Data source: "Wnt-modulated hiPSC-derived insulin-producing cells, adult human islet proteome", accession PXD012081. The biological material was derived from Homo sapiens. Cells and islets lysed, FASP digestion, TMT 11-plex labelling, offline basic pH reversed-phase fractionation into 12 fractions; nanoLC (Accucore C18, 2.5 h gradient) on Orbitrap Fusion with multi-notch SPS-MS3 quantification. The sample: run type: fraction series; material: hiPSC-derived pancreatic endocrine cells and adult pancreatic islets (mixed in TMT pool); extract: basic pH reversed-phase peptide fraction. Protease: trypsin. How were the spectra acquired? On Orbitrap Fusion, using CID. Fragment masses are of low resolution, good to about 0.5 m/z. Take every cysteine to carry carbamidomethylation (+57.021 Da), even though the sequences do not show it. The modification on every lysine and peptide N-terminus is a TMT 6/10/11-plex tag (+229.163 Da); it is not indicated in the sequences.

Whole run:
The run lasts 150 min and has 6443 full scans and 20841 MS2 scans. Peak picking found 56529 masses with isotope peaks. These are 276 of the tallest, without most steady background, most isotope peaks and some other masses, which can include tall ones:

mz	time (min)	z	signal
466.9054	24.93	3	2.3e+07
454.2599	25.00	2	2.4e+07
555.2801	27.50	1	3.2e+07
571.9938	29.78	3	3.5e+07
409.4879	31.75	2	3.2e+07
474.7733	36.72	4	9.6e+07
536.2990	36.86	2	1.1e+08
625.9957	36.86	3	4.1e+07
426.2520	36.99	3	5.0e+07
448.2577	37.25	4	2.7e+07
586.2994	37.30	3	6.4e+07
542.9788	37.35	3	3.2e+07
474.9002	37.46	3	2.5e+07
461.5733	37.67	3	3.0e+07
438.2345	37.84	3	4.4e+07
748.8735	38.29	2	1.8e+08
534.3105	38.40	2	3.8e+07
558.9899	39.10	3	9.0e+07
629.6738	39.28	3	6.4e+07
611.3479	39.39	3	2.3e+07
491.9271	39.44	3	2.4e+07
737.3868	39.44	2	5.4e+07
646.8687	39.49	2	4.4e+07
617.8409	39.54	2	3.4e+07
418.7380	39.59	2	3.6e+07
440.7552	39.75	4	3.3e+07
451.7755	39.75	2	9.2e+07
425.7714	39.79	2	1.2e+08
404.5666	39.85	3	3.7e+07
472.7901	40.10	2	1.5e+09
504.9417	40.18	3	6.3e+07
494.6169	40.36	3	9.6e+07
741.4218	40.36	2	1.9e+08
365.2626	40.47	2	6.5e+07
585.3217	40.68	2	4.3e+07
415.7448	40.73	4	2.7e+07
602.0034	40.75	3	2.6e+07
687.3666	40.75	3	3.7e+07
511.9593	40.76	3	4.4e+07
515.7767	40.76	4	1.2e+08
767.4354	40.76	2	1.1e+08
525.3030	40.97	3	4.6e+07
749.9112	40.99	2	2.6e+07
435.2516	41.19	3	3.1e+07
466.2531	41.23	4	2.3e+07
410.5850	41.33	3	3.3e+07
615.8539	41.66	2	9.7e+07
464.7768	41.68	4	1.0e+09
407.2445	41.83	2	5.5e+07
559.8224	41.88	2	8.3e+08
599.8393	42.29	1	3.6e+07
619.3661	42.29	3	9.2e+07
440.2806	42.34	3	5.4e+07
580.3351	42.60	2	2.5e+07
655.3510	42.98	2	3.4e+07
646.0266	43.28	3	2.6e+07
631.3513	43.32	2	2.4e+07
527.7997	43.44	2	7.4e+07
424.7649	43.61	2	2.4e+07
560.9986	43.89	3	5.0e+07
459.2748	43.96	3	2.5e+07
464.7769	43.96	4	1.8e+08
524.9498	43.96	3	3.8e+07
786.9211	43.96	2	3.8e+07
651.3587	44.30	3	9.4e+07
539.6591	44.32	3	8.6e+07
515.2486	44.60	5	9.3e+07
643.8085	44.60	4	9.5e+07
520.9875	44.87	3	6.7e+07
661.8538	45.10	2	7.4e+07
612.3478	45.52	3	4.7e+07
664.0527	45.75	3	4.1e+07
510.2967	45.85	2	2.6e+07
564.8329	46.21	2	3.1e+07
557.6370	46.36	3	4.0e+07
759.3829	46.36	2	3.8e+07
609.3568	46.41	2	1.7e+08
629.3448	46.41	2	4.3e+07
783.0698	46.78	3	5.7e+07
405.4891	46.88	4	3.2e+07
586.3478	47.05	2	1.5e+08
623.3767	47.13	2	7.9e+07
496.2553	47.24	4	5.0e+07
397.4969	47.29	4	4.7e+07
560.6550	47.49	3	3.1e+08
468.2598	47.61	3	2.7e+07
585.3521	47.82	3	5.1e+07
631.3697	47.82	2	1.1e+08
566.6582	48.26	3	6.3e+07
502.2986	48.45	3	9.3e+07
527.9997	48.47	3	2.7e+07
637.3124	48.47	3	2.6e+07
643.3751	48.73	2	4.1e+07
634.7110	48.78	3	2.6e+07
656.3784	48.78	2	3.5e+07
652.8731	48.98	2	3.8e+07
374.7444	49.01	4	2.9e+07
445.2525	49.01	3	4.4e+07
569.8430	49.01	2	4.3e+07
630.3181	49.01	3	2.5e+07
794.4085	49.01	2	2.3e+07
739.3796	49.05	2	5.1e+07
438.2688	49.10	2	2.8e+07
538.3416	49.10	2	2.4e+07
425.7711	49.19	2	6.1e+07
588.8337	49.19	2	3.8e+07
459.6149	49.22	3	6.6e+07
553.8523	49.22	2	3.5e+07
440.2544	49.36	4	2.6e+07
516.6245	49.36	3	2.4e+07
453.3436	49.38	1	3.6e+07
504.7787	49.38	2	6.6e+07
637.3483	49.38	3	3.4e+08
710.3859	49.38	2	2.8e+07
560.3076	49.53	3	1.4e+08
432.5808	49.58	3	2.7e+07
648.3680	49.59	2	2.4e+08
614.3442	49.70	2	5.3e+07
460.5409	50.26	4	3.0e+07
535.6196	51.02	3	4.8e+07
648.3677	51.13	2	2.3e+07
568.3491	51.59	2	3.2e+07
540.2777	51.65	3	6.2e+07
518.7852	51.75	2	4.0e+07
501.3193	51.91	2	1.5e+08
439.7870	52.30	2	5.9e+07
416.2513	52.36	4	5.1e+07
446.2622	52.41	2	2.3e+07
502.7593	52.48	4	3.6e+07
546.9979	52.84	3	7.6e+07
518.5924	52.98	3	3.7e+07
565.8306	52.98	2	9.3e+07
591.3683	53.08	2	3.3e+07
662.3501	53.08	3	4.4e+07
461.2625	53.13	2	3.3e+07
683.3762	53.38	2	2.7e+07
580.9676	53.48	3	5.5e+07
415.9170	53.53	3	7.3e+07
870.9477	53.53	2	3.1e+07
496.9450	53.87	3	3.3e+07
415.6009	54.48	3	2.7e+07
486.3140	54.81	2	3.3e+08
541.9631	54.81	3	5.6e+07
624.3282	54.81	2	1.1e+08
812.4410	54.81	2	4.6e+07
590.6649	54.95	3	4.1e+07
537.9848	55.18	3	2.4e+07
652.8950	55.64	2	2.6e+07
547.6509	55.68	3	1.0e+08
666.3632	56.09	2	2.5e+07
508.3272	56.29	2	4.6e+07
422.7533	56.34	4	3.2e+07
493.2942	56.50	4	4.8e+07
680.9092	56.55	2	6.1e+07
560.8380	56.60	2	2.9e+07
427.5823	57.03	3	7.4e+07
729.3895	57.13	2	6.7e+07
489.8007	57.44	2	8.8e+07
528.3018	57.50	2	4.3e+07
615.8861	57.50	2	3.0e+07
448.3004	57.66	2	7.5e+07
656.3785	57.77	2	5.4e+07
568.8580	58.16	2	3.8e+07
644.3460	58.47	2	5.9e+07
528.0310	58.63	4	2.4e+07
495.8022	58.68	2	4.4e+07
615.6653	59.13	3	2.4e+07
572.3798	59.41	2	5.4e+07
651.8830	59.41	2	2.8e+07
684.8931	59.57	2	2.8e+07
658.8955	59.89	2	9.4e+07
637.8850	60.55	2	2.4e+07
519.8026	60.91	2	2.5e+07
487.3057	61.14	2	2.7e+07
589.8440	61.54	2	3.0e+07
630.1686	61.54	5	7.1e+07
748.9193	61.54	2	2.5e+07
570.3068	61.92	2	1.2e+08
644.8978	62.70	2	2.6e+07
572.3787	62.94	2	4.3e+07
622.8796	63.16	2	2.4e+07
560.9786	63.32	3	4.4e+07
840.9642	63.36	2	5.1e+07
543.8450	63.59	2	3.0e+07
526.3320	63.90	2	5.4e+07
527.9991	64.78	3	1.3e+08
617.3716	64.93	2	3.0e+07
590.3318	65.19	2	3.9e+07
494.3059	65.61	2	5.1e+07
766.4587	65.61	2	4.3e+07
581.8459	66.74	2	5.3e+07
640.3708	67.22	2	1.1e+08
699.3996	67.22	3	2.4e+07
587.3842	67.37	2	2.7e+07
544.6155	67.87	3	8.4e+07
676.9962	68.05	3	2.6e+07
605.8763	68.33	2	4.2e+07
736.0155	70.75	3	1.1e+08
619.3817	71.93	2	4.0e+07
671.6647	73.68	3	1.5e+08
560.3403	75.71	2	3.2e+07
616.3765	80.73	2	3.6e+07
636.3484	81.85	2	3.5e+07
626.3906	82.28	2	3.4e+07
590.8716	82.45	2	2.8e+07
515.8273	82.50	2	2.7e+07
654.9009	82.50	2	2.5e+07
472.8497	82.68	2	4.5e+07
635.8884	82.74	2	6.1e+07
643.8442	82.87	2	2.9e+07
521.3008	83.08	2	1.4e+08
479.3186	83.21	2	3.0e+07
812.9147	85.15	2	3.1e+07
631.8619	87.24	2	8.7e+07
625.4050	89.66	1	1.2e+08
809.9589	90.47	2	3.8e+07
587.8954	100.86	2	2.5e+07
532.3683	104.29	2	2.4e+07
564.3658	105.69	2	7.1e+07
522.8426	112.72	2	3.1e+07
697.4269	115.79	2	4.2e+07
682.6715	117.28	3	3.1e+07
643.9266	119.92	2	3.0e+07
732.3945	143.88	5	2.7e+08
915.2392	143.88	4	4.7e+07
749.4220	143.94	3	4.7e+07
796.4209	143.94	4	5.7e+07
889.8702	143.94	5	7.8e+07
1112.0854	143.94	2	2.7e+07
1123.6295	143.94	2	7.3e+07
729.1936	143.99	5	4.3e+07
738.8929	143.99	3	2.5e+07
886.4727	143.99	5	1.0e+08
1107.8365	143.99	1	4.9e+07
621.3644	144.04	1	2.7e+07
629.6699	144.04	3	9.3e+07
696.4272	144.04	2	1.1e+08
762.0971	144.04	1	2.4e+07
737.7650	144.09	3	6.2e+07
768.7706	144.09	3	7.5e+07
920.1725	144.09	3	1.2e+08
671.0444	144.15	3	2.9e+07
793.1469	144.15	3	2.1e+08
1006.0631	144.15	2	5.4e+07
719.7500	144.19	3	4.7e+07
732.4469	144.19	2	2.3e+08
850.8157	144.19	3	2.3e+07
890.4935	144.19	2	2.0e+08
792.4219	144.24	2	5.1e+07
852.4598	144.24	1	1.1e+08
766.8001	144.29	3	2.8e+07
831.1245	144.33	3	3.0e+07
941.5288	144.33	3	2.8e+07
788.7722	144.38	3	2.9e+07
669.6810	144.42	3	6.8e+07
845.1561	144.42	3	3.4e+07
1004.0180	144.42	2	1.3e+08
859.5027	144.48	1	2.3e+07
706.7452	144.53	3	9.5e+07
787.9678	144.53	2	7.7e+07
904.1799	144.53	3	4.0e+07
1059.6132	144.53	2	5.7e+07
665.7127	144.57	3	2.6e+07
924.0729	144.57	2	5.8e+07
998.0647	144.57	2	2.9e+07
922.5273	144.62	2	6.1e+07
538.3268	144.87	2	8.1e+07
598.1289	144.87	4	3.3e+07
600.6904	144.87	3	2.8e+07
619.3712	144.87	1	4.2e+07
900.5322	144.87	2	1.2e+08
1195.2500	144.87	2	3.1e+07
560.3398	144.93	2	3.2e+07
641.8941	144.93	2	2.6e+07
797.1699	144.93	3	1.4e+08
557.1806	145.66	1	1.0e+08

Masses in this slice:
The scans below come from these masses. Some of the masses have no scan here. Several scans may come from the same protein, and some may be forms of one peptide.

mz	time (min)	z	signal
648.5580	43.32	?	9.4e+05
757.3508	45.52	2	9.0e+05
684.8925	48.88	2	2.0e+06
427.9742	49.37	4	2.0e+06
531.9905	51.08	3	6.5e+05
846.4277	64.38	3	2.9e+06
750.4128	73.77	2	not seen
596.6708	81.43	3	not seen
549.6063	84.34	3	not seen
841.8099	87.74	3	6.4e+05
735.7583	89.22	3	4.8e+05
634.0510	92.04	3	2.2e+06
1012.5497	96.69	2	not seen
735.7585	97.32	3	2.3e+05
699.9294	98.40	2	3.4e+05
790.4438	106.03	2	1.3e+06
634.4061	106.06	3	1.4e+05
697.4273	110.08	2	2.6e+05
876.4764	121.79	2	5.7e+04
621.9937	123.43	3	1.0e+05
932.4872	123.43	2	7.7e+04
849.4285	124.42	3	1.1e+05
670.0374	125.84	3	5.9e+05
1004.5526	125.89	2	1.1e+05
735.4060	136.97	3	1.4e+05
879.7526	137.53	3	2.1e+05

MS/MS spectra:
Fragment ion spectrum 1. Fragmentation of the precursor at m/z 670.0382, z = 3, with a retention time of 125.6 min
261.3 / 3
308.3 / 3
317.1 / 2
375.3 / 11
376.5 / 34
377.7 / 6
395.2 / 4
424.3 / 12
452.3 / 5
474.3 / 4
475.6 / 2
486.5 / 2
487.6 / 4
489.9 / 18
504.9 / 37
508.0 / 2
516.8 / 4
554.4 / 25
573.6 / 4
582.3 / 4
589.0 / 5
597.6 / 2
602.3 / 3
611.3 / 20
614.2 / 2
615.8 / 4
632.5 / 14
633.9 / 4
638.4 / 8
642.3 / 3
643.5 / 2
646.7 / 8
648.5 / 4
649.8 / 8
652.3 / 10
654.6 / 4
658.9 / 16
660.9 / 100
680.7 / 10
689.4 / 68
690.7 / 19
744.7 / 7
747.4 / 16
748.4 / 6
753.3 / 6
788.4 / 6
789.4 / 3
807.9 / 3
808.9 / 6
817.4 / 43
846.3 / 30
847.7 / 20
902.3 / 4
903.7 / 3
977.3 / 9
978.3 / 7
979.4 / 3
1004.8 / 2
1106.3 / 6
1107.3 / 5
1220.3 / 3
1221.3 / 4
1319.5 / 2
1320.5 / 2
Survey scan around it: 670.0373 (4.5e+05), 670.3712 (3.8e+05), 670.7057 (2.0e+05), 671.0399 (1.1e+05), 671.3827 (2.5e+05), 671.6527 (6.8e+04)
Leading candidate: ISSMVVMENVGQQK, probability 99%
Protein: ATP-dependent DNA helicase Q1 (RECQL, P46063)
Fragment matches: 376.5 (y1 +K), 632.5 (y3 +QQ), 689.4 (y4 +G), 788.4 (y5 +V), 680.7 (y10++), 648.5 (b4), 747.4 (b5 +V), 846.3 (b6 +V), 977.3 (b7 +M), 1319.5 (b10 +ENV), 614.2 (y3-H2O), 807.9 (b13-H2O++), 377.7 (y1 M+1), 748.4 (b5 M+1), 789.4 (y5 M+1), 978.3 (b7 M+1), 1320.5 (b10 M+1)

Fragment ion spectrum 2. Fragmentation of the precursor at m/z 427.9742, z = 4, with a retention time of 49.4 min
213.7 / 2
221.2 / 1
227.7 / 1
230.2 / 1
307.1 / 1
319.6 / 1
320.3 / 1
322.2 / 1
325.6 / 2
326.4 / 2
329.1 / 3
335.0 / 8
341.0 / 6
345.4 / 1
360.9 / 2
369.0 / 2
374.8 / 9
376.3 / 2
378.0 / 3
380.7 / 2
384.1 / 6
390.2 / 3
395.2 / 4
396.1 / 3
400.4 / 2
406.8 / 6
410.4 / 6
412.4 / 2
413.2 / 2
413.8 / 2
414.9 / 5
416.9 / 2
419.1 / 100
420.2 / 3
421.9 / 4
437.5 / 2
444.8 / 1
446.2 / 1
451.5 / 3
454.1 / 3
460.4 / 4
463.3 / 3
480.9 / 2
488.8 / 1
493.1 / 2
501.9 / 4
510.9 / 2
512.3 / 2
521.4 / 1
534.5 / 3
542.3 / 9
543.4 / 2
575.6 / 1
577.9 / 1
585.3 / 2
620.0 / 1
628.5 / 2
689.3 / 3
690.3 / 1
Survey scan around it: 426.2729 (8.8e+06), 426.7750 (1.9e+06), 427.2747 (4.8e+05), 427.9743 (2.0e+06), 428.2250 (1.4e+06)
Leading candidate: SHTLNHTFFYGR, probability 99%
Protein: Zinc finger FYVE domain-containing protein 1 (ZFYVE1, Q9HBF4)
Fragment matches: 395.2 (y3 +YGR), 542.3 (y4 +F), 689.3 (y5 +F), 628.5 (y10++), 419.1 (y10+++), 460.4 (b6++), 543.4 (y4 M+1), 690.3 (y5 M+1)

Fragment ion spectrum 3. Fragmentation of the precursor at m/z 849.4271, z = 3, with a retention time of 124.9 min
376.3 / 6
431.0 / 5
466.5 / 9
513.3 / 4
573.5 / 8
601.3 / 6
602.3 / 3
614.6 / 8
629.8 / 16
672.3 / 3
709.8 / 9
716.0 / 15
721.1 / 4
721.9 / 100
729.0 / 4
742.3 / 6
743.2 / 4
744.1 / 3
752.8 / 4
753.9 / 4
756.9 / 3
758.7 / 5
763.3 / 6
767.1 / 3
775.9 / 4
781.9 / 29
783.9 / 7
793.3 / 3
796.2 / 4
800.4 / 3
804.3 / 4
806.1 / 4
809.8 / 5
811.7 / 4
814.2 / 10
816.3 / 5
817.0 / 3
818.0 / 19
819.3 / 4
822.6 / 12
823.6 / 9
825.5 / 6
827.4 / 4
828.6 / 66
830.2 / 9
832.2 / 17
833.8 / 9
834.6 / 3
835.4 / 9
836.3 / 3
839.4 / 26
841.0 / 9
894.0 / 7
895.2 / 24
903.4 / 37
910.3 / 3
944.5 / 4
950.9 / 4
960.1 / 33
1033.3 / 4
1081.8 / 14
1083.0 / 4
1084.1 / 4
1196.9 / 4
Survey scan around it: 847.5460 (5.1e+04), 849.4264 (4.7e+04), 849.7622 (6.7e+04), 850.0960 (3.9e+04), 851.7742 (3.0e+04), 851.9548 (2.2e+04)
Leading candidate: not identified

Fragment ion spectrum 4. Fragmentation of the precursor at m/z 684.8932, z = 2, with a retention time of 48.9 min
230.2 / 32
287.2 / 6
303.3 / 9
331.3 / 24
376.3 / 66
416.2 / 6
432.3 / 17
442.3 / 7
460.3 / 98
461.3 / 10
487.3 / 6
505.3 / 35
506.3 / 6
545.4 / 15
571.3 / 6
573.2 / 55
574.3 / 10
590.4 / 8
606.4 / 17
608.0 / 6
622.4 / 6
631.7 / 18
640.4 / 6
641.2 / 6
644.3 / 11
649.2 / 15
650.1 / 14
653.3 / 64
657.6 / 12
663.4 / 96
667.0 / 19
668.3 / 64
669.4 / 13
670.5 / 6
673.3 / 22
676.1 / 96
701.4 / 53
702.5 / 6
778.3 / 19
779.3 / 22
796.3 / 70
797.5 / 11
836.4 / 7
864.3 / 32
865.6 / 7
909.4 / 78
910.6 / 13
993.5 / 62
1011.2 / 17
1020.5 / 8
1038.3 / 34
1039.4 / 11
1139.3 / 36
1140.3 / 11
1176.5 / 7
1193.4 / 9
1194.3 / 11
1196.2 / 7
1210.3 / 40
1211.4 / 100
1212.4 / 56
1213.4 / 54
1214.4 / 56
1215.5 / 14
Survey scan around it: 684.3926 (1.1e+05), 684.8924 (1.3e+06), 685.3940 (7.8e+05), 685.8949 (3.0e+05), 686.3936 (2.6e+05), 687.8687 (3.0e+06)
Leading candidate: TEIQYEK, probability 99%
Protein: WD repeat and FYVE domain-containing protein 3 (WDFY3, Q8IZQ1)
Fragment matches: 376.3 (y1 +K), 505.3 (y2 +E), 668.3 (y3 +Y), 796.3 (y4 +Q), 909.4 (y5 +I), 1038.3 (y6 +E), 331.3 (b1 +T), 460.3 (b2 +E), 573.2 (b3 +I), 701.4 (b4 +Q), 864.3 (b5 +Y), 993.5 (b6 +E), 487.3 (y2-H2O), 778.3 (y4-H2O), 1020.5 (y6-H2O), 442.3 (b2-H2O), 303.3 (a1), 432.3 (a2), 545.4 (a3), 836.4 (a5), 676.1 (parent-H2O++), 461.3 (b2 M+1), 506.3 (y2 M+1), 574.3 (b3 M+1), 669.4 (y3 M+1), 702.5 (b4 M+1), 1039.4 (y6 M+1)

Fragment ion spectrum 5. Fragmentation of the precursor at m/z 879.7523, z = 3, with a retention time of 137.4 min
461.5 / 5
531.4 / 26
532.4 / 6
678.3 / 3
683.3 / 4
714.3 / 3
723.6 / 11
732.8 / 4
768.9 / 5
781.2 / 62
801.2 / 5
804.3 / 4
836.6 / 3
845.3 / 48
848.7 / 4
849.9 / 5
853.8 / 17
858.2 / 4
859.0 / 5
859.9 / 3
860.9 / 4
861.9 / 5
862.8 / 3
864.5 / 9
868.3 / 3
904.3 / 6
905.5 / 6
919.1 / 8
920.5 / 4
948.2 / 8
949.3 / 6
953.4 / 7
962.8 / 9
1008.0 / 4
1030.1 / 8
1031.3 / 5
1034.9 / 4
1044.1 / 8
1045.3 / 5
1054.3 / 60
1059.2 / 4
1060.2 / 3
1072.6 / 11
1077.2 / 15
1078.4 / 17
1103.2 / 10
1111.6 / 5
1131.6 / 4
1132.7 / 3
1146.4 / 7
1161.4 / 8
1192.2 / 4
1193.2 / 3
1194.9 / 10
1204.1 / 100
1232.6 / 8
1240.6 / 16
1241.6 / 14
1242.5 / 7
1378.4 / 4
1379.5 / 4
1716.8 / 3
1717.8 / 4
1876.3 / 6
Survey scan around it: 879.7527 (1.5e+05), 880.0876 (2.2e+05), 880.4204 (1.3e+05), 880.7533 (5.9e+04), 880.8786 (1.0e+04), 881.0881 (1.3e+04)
Leading candidate: SVDFSRPQLGEDEFSYGFDGR, probability 99%
Protein: Heterogeneous nuclear ribonucleoprotein U-like protein 2 (HNRNPUL2, Q1KMD3)
Fragment matches: 801.2 (y7), 948.2 (y8 +F), 1077.2 (y9 +E), 1192.2 (y10 +D), 1378.4 (y12 +GE), 1054.3 (y18++), 1111.6 (y19++ +D), 531.4 (b3 +SVD), 678.3 (b4 +F), 1146.4 (b8), 723.6 (b11++ +LGE), 781.2 (b12++ +D), 845.3 (b13++ +E), 919.1 (b14++ +F), 962.8 (b15++ +S), 1044.1 (b16++ +Y), 1072.6 (b17++ +G), 1059.2 (y9-H2O), 904.3 (b6-NH3), 1034.9 (b16-H2O++), 1194.9 (b19-NH3++ or b19-H2O++), 532.4 (b3 M+1), 949.3 (y8 M+1), 1193.2 (y10 M+1), 1379.5 (y12 M+1)

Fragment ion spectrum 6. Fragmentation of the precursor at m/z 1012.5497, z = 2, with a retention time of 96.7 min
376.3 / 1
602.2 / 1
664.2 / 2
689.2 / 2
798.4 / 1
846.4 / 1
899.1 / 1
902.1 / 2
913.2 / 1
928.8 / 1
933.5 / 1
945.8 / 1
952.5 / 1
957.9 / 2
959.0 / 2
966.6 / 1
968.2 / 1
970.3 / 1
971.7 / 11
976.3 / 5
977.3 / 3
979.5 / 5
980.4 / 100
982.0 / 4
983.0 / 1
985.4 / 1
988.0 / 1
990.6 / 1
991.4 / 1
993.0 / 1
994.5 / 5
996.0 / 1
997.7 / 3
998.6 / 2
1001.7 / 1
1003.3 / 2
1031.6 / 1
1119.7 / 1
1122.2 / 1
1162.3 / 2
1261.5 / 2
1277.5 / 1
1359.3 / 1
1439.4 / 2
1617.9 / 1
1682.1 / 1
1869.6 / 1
Leading candidate: ISSM(ox)VVMENVGQQK, probability 65% or ISSMVVM(ox)ENVGQQK, probability 20%
These differ only in where the modification sits.
Protein: ATP-dependent DNA helicase Q1 (RECQL, P46063)
Fragment matches, taking the likeliest candidate: 689.2 (y4), 902.1 (y6 +NV), 1261.5 (y9 +VME), 976.3 (b7-NH3), 1003.3 (parent-H2O++), 977.3 (b7-NH3 M+1)

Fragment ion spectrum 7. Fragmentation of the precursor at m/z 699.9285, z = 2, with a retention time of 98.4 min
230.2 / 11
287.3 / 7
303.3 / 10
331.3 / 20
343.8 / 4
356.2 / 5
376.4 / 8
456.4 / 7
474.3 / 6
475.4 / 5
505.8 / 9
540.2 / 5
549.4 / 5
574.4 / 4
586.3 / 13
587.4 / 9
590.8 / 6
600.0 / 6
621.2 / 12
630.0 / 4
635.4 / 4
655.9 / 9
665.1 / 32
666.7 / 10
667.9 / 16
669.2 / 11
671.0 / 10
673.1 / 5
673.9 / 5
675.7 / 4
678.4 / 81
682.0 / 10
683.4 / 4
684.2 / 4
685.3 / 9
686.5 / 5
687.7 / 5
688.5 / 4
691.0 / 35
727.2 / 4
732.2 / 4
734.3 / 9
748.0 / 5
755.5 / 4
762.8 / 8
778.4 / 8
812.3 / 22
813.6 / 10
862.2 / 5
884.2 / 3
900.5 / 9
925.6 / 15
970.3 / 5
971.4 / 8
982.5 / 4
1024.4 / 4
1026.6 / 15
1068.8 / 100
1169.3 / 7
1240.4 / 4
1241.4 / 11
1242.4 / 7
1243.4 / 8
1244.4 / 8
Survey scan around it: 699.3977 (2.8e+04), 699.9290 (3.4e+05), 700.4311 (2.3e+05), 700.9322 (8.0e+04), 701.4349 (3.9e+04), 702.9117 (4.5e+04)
Leading candidate: TPSALILTPTR, probability 99%
Protein: Probable ATP-dependent RNA helicase DDX59 (DDX59, Q5T1V6)
Fragment matches: 474.3 (y4), 587.4 (y5 +L), 813.6 (y7 +LI), 1068.8 (y10 +PSA), 331.3 (b1 +T), 586.3 (b4 +PSA), 925.6 (b7 +LIL), 1026.6 (b8 +T), 356.2 (y3-NH3), 683.4 (y6-NH3), 303.3 (a1), 691.0 (parent-H2O++)

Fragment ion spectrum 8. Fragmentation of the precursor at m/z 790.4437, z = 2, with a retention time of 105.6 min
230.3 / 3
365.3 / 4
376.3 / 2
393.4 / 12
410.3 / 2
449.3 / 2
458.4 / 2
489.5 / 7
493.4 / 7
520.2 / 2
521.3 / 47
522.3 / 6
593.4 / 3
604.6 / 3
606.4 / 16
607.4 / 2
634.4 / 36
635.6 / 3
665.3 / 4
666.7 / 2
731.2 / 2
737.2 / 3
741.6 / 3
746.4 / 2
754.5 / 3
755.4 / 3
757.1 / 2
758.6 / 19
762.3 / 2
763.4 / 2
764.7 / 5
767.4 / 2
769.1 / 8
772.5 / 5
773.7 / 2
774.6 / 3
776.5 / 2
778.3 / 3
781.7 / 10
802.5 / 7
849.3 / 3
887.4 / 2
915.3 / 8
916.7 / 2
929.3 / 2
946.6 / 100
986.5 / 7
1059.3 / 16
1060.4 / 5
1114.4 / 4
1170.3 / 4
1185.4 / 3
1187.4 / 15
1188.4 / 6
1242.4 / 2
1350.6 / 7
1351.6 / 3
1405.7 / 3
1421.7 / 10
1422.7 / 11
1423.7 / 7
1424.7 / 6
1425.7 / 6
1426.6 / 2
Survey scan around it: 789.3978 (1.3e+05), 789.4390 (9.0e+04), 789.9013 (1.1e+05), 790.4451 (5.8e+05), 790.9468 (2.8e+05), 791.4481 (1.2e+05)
Leading candidate: YQIPALAQAGYR, probability 99%
Protein: Bifunctional epoxide hydrolase 2 (EPHX2, P34913)
Fragment matches: 665.3 (y6), 778.3 (y7 +L), 946.6 (y9 +PA), 1059.3 (y10 +I), 1187.4 (y11 +Q), 393.4 (b1 +Y), 521.3 (b2 +Q), 634.4 (b3 +I), 731.2 (b4 +P), 802.5 (b5 +A), 915.3 (b6 +L), 986.5 (b7 +A), 1405.7 (b11), 365.3 (a1), 493.4 (a2), 606.4 (a3), 781.7 (parent-H2O++), 522.3 (b2 M+1), 1060.4 (y10 M+1), 1188.4 (y11 M+1)

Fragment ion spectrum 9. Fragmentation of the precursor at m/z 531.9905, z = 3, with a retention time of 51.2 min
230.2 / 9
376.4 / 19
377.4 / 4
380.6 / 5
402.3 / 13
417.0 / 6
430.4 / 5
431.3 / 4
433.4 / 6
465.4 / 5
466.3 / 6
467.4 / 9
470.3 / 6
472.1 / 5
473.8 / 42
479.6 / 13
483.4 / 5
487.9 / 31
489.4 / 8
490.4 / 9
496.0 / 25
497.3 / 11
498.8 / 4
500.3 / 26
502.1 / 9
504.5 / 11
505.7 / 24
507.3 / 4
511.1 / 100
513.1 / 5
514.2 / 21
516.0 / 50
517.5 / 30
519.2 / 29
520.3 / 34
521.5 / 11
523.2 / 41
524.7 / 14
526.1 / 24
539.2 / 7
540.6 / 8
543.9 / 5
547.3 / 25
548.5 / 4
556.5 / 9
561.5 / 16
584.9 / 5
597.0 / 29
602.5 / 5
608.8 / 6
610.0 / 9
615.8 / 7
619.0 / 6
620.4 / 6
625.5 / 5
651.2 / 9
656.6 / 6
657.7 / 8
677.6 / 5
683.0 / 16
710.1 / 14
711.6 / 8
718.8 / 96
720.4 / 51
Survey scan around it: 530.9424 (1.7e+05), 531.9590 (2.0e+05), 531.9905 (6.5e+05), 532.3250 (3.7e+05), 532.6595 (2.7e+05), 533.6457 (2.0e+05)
Leading candidate: GDKTNFPK, probability 98%
Protein: Peptidyl-prolyl cis-trans isomerase FKBP3 (FKBP3, Q00688)
Fragment matches: 376.4 (y1 +K), 620.4 (y3 +FP), 597.0 (y6++ +KTN), 402.3 (b2 +GD), 487.9 (b5++ +KTN), 561.5 (b6++ +F), 610.0 (b7++ +P), 526.1 (parent-H2O+++), 377.4 (y1 M+1)

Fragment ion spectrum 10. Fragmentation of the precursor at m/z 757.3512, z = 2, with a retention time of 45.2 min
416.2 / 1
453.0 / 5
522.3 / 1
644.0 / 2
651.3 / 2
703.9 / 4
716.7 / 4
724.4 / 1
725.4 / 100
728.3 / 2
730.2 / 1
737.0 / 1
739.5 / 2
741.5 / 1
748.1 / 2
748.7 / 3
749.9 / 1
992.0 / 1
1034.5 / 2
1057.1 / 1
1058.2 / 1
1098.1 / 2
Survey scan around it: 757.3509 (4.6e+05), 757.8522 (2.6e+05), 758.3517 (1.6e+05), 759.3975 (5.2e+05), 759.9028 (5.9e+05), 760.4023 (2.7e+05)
Leading candidate: YEENM(ox)WPGSR, probability 90%
Protein: Mucin-16 (MUC16, Q8WXI7)
Fragment matches: 416.2 (y4), 522.3 (b2 +YE), 651.3 (b3 +E)

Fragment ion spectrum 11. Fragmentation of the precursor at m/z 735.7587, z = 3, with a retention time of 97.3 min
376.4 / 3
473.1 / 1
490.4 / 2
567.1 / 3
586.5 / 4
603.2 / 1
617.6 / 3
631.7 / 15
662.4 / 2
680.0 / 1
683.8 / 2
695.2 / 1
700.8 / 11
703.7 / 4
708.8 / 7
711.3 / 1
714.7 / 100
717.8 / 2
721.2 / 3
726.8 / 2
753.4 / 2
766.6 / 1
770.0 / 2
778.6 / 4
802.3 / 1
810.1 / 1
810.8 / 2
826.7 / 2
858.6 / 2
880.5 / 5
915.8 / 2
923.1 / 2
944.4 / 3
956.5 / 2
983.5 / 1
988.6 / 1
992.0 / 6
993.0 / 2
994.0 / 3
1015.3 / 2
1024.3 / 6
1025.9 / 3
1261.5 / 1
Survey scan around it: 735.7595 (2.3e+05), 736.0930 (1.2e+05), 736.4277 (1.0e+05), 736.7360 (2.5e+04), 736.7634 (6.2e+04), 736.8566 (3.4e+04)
Leading candidate: MEIATKEPM(ox)NPIK, probability 99%
Protein: Inorganic pyrophosphatase 2, mitochondrial (PPA2, Q9H2U2)
Fragment matches: 376.4 (y1 +K), 586.5 (y3 +PI), 700.8 (y4 +N), 858.6 (y11++), 490.4 (b2 +ME), 631.7 (b7++), 810.8 (b10++ +PM(ox)N), 915.8 (b12++ +PI)

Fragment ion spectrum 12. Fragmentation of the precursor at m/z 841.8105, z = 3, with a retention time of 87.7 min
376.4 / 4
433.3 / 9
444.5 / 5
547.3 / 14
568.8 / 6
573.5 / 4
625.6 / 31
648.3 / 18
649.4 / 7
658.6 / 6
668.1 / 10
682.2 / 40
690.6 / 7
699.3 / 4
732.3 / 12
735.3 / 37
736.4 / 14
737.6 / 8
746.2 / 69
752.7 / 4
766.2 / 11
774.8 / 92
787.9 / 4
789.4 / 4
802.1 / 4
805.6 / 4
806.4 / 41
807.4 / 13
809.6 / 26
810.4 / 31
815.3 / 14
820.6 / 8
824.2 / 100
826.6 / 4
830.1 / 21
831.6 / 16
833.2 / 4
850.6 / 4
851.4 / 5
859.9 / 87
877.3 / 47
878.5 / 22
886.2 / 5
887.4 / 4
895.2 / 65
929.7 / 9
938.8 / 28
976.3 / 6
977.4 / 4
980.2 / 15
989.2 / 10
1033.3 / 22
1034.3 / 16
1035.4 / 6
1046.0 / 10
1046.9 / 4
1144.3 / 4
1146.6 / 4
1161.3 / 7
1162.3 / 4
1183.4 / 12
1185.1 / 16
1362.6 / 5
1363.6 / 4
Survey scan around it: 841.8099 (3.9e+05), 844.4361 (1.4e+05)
Leading candidate: NKGEFTNLQGVAASTNGK, probability 99%
Protein: Tripartite motif-containing protein 2 (TRIM2, Q9C040)
Fragment matches: 376.4 (y1 +K), 433.3 (y2 +G), 547.3 (y3 +N), 648.3 (y4 +T), 735.3 (y5 +S), 806.4 (y6 +A), 877.3 (y7 +A), 1033.3 (y9 +GV), 625.6 (b7++), 1362.6 (b8 +L), 682.2 (b8++), 746.2 (b9++ +Q), 774.8 (b10++ +G), 824.2 (b11++ +V), 859.9 (b12++ +A), 895.2 (b13++ +A), 938.8 (b14++ +S), 989.2 (b15++ +T), 1046.0 (b16++ +N), 789.4 (y6-NH3), 929.7 (b14-H2O++), 980.2 (b15-H2O++), 815.3 (b11-H2O++ or b11-NH3++), 649.4 (y4 M+1), 736.4 (y5 M+1), 807.4 (y6 M+1), 878.5 (y7 M+1), 1034.3 (y9 M+1), 1363.6 (b8 M+1)

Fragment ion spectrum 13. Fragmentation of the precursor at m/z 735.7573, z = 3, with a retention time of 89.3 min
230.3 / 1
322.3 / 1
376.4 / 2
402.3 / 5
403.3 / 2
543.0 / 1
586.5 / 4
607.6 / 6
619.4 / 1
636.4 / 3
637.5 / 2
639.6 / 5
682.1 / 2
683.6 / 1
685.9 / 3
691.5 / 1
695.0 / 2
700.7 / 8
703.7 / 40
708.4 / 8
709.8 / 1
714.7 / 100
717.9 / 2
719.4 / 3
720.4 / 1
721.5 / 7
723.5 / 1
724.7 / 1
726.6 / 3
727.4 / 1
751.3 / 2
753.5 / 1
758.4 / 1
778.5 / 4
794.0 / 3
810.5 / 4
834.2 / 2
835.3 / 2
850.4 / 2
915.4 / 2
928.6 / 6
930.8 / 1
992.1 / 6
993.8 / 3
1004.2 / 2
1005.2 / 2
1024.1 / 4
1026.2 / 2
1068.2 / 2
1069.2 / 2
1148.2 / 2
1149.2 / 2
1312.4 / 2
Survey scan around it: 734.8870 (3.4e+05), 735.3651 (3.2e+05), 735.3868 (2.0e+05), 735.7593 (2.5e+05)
The same precursor as scan 11, but 8 min earlier. A modification may sit on another residue here, which would move the fragments between the two sites. The peaks in common include that scan's b10++, y1, y3 and y4.
Leading candidate: M(ox)EIATKEPMNPIK, probability 90%
Protein: Inorganic pyrophosphatase 2, mitochondrial (PPA2, Q9H2U2)
Fragment matches: 376.4 (y1 +K), 586.5 (y3 +PI), 700.7 (y4 +N), 928.6 (y6 +PM), 708.4 (y8++ +KE), 794.0 (y10++ +AT), 639.6 (b7++), 810.5 (b10++ +PMN)

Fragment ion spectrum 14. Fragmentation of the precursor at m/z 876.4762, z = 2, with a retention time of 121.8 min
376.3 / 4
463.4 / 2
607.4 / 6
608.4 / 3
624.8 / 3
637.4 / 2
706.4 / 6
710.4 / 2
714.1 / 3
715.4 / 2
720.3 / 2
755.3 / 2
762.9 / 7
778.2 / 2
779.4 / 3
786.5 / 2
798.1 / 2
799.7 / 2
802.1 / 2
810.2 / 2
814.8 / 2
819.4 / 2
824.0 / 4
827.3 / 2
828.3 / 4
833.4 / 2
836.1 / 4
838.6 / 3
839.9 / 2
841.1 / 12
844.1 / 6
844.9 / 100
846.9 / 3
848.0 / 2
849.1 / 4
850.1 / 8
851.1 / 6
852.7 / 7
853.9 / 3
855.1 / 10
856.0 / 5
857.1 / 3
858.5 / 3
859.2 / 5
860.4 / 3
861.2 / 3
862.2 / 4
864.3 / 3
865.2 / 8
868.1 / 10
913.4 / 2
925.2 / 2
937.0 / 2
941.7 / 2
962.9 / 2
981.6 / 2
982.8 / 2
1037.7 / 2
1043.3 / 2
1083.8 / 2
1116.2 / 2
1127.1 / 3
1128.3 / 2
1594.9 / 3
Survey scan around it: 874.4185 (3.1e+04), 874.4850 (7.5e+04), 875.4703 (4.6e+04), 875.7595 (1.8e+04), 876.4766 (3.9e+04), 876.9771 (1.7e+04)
Leading candidate: DGLAQLM(ox)CELK, probability 90%
Protein: Bifunctional epoxide hydrolase 2 (EPHX2, P34913)
Fragment matches: 376.3 (y1 +K), 463.4 (y5++)

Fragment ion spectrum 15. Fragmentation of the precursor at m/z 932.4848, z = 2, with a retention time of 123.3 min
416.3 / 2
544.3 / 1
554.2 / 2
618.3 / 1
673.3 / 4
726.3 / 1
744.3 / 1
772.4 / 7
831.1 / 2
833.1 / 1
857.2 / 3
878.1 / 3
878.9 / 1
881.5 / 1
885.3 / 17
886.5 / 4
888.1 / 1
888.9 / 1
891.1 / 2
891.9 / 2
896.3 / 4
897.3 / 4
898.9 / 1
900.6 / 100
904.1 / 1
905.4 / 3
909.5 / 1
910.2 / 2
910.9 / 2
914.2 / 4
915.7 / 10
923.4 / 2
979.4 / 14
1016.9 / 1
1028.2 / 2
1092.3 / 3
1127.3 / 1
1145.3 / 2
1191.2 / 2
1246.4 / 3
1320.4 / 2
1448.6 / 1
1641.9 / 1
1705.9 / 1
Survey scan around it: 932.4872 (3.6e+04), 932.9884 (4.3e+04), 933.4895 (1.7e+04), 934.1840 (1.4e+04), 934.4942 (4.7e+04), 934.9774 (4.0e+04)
Leading candidate: WQEVIPYTPAM(ox)QR, probability 99%
Protein: Heme oxygenase 1 (HMOX1, P09601)
Fragment matches: 979.4 (y8), 1092.3 (y9 +I), 1191.2 (y10 +V), 673.3 (b3 +WQE), 772.4 (b4 +V), 885.3 (b5 +I), 1246.4 (b8 +PYT), 857.2 (a5), 886.5 (b5 M+1)

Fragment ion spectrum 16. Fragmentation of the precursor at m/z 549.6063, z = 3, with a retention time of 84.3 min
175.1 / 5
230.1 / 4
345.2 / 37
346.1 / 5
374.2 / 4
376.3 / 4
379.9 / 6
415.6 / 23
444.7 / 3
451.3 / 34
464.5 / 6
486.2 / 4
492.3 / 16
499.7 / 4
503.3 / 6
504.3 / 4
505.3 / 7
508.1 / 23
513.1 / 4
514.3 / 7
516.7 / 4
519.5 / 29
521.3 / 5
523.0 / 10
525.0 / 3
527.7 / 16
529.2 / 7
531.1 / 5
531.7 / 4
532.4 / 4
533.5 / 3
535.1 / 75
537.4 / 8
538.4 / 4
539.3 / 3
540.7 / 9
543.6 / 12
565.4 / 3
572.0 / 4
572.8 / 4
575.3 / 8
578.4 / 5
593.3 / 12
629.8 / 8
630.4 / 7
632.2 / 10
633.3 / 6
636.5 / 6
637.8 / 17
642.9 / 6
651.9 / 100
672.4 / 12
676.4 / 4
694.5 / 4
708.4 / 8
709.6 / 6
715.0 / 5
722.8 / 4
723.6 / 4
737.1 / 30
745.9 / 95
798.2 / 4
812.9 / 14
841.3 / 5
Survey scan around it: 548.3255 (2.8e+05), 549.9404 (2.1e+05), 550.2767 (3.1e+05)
Leading candidate: unassigned

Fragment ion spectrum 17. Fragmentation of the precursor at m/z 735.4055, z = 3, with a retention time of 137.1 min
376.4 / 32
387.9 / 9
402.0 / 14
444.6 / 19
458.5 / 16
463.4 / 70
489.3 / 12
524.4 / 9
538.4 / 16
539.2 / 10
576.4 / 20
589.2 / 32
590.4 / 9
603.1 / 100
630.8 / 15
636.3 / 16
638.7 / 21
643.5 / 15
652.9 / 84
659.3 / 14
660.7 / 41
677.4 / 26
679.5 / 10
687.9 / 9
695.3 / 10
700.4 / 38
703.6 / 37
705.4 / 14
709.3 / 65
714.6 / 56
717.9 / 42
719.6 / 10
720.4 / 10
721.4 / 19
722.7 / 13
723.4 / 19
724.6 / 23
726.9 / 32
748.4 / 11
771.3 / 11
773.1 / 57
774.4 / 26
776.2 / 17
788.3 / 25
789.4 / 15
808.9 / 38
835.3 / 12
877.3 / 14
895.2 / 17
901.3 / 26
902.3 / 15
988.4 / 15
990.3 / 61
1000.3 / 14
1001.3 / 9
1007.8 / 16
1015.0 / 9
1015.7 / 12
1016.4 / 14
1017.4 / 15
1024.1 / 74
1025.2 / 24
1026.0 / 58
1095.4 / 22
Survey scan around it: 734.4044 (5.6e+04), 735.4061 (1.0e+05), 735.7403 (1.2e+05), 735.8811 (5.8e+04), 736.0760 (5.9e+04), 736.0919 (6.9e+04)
Leading candidate: KQSLCEVLQAWNNR, probability 99%
Protein: 1-phosphatidylinositol 3-phosphate 5-kinase (PIKFYVE, Q9Y2I7)
Fragment matches: 589.2 (y4), 788.3 (y6 +QA), 901.3 (y7 +L), 1000.3 (y8 +V), 402.0 (b3++ +KQS), 458.5 (b4++ +L), 538.4 (b5++ +C), 603.1 (b6++ +E), 709.3 (b8++ +VL), 773.1 (b9++ +Q), 808.9 (b10++ +A), 1015.7 (b13++ +WNN), 771.3 (y6-NH3), 774.4 (a3), 590.4 (y4 M+1), 789.4 (y6 M+1), 902.3 (y7 M+1), 1001.3 (y8 M+1)

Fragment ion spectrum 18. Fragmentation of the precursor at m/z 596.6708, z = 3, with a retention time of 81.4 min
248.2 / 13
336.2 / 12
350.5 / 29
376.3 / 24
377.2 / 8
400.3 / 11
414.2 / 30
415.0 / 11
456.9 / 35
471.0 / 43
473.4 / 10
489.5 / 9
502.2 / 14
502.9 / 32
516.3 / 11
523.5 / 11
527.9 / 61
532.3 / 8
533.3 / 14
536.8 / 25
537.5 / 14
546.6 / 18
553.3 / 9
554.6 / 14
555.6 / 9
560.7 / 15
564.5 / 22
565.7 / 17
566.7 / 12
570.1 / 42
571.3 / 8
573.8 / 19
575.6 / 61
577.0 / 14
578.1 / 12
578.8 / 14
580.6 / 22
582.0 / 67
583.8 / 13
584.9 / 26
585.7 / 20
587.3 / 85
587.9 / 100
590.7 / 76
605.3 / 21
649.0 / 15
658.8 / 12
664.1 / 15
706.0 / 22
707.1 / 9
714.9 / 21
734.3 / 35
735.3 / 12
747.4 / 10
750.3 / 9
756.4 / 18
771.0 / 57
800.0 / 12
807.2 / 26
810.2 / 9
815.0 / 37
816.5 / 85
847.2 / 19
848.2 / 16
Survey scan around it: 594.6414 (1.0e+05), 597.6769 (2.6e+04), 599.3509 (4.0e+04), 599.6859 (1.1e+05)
Leading candidate: RALEQLLENNTTR picked at isotope +1, probability 99%
Protein: Zinc finger FYVE domain-containing protein 1 (ZFYVE1, Q9HBF4)
Fragment matches: 605.3 (y5), 734.3 (y6 +E), 847.2 (y7 +L), 570.1 (b3 +RAL), 414.2 (b5++ +EQ), 471.0 (b6++ +L), 649.0 (b9++ +LEN), 706.0 (b10++ +N), 756.4 (b11++ +T), 735.3 (y6 M+1)

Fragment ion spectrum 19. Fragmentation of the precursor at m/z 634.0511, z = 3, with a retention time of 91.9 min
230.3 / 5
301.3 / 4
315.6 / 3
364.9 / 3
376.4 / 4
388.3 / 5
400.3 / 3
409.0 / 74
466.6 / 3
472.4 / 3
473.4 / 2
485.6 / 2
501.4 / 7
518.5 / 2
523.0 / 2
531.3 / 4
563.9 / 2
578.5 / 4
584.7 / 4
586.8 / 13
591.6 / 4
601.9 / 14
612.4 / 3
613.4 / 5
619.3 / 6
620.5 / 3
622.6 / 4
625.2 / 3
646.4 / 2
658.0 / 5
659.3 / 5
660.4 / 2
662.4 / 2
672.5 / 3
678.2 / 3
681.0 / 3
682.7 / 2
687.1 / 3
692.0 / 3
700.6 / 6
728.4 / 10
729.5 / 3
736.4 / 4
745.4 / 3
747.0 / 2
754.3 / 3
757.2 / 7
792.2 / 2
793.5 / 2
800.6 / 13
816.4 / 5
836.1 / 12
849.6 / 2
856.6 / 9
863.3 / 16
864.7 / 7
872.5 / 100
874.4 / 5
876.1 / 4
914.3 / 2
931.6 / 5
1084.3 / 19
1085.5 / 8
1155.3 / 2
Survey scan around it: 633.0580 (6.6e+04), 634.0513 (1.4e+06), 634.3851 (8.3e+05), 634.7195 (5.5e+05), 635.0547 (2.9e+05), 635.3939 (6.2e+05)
Leading candidate: ASLQVQLDAVNKR, probability 99%
Protein: Tripartite motif-containing protein 2 (TRIM2, Q9C040)
Fragment matches: 646.4 (y3 +NKR), 745.4 (y4 +V), 409.0 (y5++ +A), 931.6 (y6 +D), 523.0 (y7++ +L), 586.8 (y8++ +Q), 757.2 (y11++ +LQV), 800.6 (y12++ +S), 301.3 (b1 +A), 388.3 (b2 +S), 501.4 (b3 +L), 728.4 (b5 +QV), 856.6 (b6 +Q), 1084.3 (b8 +LD), 863.3 (b12++), 612.4 (b4-NH3), 729.5 (b5 M+1), 1085.5 (b8 M+1)

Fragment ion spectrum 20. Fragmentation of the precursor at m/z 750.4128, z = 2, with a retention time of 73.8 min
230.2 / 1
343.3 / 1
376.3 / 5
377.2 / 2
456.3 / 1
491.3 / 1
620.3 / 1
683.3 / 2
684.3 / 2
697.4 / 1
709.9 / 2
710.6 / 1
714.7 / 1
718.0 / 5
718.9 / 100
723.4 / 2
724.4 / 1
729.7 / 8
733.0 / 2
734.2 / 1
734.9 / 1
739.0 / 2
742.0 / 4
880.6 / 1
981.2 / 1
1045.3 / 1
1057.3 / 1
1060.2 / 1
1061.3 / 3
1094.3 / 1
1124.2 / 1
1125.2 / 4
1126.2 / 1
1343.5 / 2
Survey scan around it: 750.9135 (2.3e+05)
Leading candidate: LLM(ox)NYEDK, probability 90%
Protein: Midasin (MDN1, Q9NU22)
Fragment matches: 376.3 (y1 +K), 491.3 (y2 +D), 620.3 (y3 +E), 377.2 (y1 M+1)

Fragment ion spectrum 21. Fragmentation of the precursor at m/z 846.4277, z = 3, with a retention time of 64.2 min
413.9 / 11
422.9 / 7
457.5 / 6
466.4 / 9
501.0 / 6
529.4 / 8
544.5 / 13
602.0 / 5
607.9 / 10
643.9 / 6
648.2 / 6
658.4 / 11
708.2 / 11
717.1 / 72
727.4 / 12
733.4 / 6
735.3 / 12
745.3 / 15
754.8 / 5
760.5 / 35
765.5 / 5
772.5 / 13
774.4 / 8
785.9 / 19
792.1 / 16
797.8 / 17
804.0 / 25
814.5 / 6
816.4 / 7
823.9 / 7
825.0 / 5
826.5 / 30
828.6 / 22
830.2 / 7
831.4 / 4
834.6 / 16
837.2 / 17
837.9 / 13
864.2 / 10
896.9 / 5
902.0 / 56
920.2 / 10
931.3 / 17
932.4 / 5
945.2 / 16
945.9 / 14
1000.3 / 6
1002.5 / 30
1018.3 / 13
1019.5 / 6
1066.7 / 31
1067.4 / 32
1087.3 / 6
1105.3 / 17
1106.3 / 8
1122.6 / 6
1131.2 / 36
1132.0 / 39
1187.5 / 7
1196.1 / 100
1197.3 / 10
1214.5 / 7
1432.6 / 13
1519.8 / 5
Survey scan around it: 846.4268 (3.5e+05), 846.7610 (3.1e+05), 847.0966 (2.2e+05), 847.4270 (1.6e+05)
Leading candidate: SLVESVSSSPNKESNEEEQ, probability 99%
Protein: Inorganic pyrophosphatase 2, mitochondrial (PPA2, Q9H2U2)
Fragment matches: 648.2 (y5), 735.3 (y6 +S), 864.2 (y7 +E), 1432.6 (y10 +PNK), 717.1 (y10++), 1519.8 (y11 +S), 760.5 (y11++), 804.0 (y12++ +S), 896.9 (y14++ +VS), 529.4 (b3 +SLV), 658.4 (b4 +E), 745.3 (b5 +S), 931.3 (b7 +VS), 1018.3 (b8 +S), 1105.3 (b9 +S), 837.2 (b12++ +PNK), 902.0 (b13++ +E), 945.2 (b14++ +S), 1002.5 (b15++ +N), 1067.4 (b16++ +E), 1132.0 (b17++ +E), 1196.1 (b18++ +E), 727.4 (b5-H2O), 1000.3 (b8-H2O), 1122.6 (b17-H2O++), 816.4 (a6), 932.4 (b7 M+1), 1106.3 (b9 M+1)

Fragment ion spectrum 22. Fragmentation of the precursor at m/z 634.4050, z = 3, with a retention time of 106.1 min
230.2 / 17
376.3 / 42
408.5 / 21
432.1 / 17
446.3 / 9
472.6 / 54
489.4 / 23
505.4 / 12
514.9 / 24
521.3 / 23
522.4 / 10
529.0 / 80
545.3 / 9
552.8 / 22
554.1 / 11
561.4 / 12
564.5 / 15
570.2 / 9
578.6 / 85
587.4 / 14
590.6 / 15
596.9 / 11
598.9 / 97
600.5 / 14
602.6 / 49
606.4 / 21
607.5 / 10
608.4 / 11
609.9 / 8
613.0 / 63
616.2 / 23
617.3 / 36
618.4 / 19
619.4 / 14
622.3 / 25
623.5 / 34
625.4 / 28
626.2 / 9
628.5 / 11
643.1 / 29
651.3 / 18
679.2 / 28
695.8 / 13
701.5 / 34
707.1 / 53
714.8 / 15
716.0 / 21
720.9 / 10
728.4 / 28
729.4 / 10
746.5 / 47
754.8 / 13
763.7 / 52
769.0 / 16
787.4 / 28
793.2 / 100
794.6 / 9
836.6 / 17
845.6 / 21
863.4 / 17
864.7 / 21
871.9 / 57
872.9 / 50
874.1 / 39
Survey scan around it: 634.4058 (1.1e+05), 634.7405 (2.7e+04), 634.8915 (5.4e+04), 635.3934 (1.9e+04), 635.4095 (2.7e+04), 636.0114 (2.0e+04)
Leading candidate: VKEQLVEQLK, probability 99%
Protein: RUN domain-containing protein 1 (RUNDC1, Q96C34)
Fragment matches: 376.3 (y1 +K), 489.4 (y2 +L), 617.3 (y3 +Q), 746.5 (y4 +E), 845.6 (y5 +V), 608.4 (y8++ +EQL), 408.5 (b3++ +VKE), 472.6 (b4++ +Q), 529.0 (b5++ +L), 578.6 (b6++ +V), 643.1 (b7++ +E), 707.1 (b8++ +Q), 763.7 (b9++ +L), 787.4 (y9++ or a3), 618.4 (y3 M+1)

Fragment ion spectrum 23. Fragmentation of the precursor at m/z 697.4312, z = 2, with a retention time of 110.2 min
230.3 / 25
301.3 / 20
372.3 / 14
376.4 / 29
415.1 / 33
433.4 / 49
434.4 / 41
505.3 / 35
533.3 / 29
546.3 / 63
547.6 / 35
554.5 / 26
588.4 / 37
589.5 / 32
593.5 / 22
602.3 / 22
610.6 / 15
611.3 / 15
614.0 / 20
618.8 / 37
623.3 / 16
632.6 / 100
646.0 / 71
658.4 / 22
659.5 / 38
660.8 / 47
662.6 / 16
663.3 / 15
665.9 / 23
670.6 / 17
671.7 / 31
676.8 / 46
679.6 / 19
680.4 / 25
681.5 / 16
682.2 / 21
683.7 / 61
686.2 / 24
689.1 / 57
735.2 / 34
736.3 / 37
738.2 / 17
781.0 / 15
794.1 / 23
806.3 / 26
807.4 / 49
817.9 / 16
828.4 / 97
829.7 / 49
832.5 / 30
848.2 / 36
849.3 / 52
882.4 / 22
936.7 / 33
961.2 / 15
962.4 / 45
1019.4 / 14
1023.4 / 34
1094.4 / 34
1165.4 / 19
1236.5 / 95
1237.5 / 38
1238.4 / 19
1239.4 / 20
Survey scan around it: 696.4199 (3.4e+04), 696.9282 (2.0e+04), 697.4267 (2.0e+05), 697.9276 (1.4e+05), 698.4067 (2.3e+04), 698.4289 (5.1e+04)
Leading candidate: AASEFILGK, probability 90%
Protein: Protein mono-ADP-ribosyltransferase PARP9 (PARP9, Q8IXQ6)
Fragment matches: 376.4 (y1 +K), 433.4 (y2 +G), 546.3 (y3 +L), 659.5 (y4 +I), 806.3 (y5 +F), 301.3 (b1 +A), 372.3 (b2 +A), 588.4 (b4 +SE), 735.2 (b5 +F)

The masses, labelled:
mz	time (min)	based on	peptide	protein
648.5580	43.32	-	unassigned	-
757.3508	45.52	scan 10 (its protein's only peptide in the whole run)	YEENM(ox)WPGSR	MUC16 (rests on one peptide)
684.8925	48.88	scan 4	TEIQYEK	WDFY3
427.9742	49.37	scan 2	SHTLNHTFFYGR	ZFYVE1
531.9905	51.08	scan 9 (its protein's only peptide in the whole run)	GDKTNFPK	FKBP3 (rests on one peptide)
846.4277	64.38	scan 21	SLVESVSSSPNKESNEEEQ	PPA2
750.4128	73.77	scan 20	LLM(ox)NYEDK	MDN1
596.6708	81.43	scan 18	RALEQLLENNTTR picked at isotope +1	ZFYVE1
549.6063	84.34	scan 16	unassigned	-
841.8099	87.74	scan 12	NKGEFTNLQGVAASTNGK	TRIM2
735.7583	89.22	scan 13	M(ox)EIATKEPMNPIK	PPA2
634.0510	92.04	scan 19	ASLQVQLDAVNKR	TRIM2
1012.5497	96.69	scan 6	ISSM(ox)VVMENVGQQK (site uncertain)	RECQL
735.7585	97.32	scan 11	MEIATKEPM(ox)NPIK	PPA2
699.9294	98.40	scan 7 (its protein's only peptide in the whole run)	TPSALILTPTR	DDX59 (rests on one peptide)
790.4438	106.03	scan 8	YQIPALAQAGYR	EPHX2
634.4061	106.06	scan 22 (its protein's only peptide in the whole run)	VKEQLVEQLK	RUNDC1 (rests on one peptide)
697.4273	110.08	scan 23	AASEFILGK	PARP9
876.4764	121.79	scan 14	DGLAQLM(ox)CELK	EPHX2
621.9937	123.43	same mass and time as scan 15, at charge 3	WQEVIPYTPAM(ox)QR	HMOX1
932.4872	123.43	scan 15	WQEVIPYTPAM(ox)QR	HMOX1
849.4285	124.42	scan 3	unassigned	-
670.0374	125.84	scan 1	ISSMVVMENVGQQK	RECQL
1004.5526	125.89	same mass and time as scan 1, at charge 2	ISSMVVMENVGQQK	RECQL
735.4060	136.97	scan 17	KQSLCEVLQAWNNR	PIKFYVE
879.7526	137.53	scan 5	SVDFSRPQLGEDEFSYGFDGR	HNRNPUL2

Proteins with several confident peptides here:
- Scans 2 and 18: 2 peptides of Zinc finger FYVE domain-containing protein 1 (ZFYVE1, Q9HBF4). These scans cover residues 194-205 and 376-388 of its 777 residues.
- Scans 8 and 14: 2 peptides of Bifunctional epoxide hydrolase 2 (EPHX2, P34913). These scans cover residues 134-144 and 276-287 of its 555 residues.
- Scans 11, 13 and 21: 2 peptides of Inorganic pyrophosphatase 2, mitochondrial (PPA2, Q9H2U2). These scans cover residues 106-118 and 309-327 of its 334 residues.
- Scans 12 and 19: 2 peptides of Tripartite motif-containing protein 2 (TRIM2, Q9C040). These scans cover residues 163-175 and 482-499 of its 744 residues.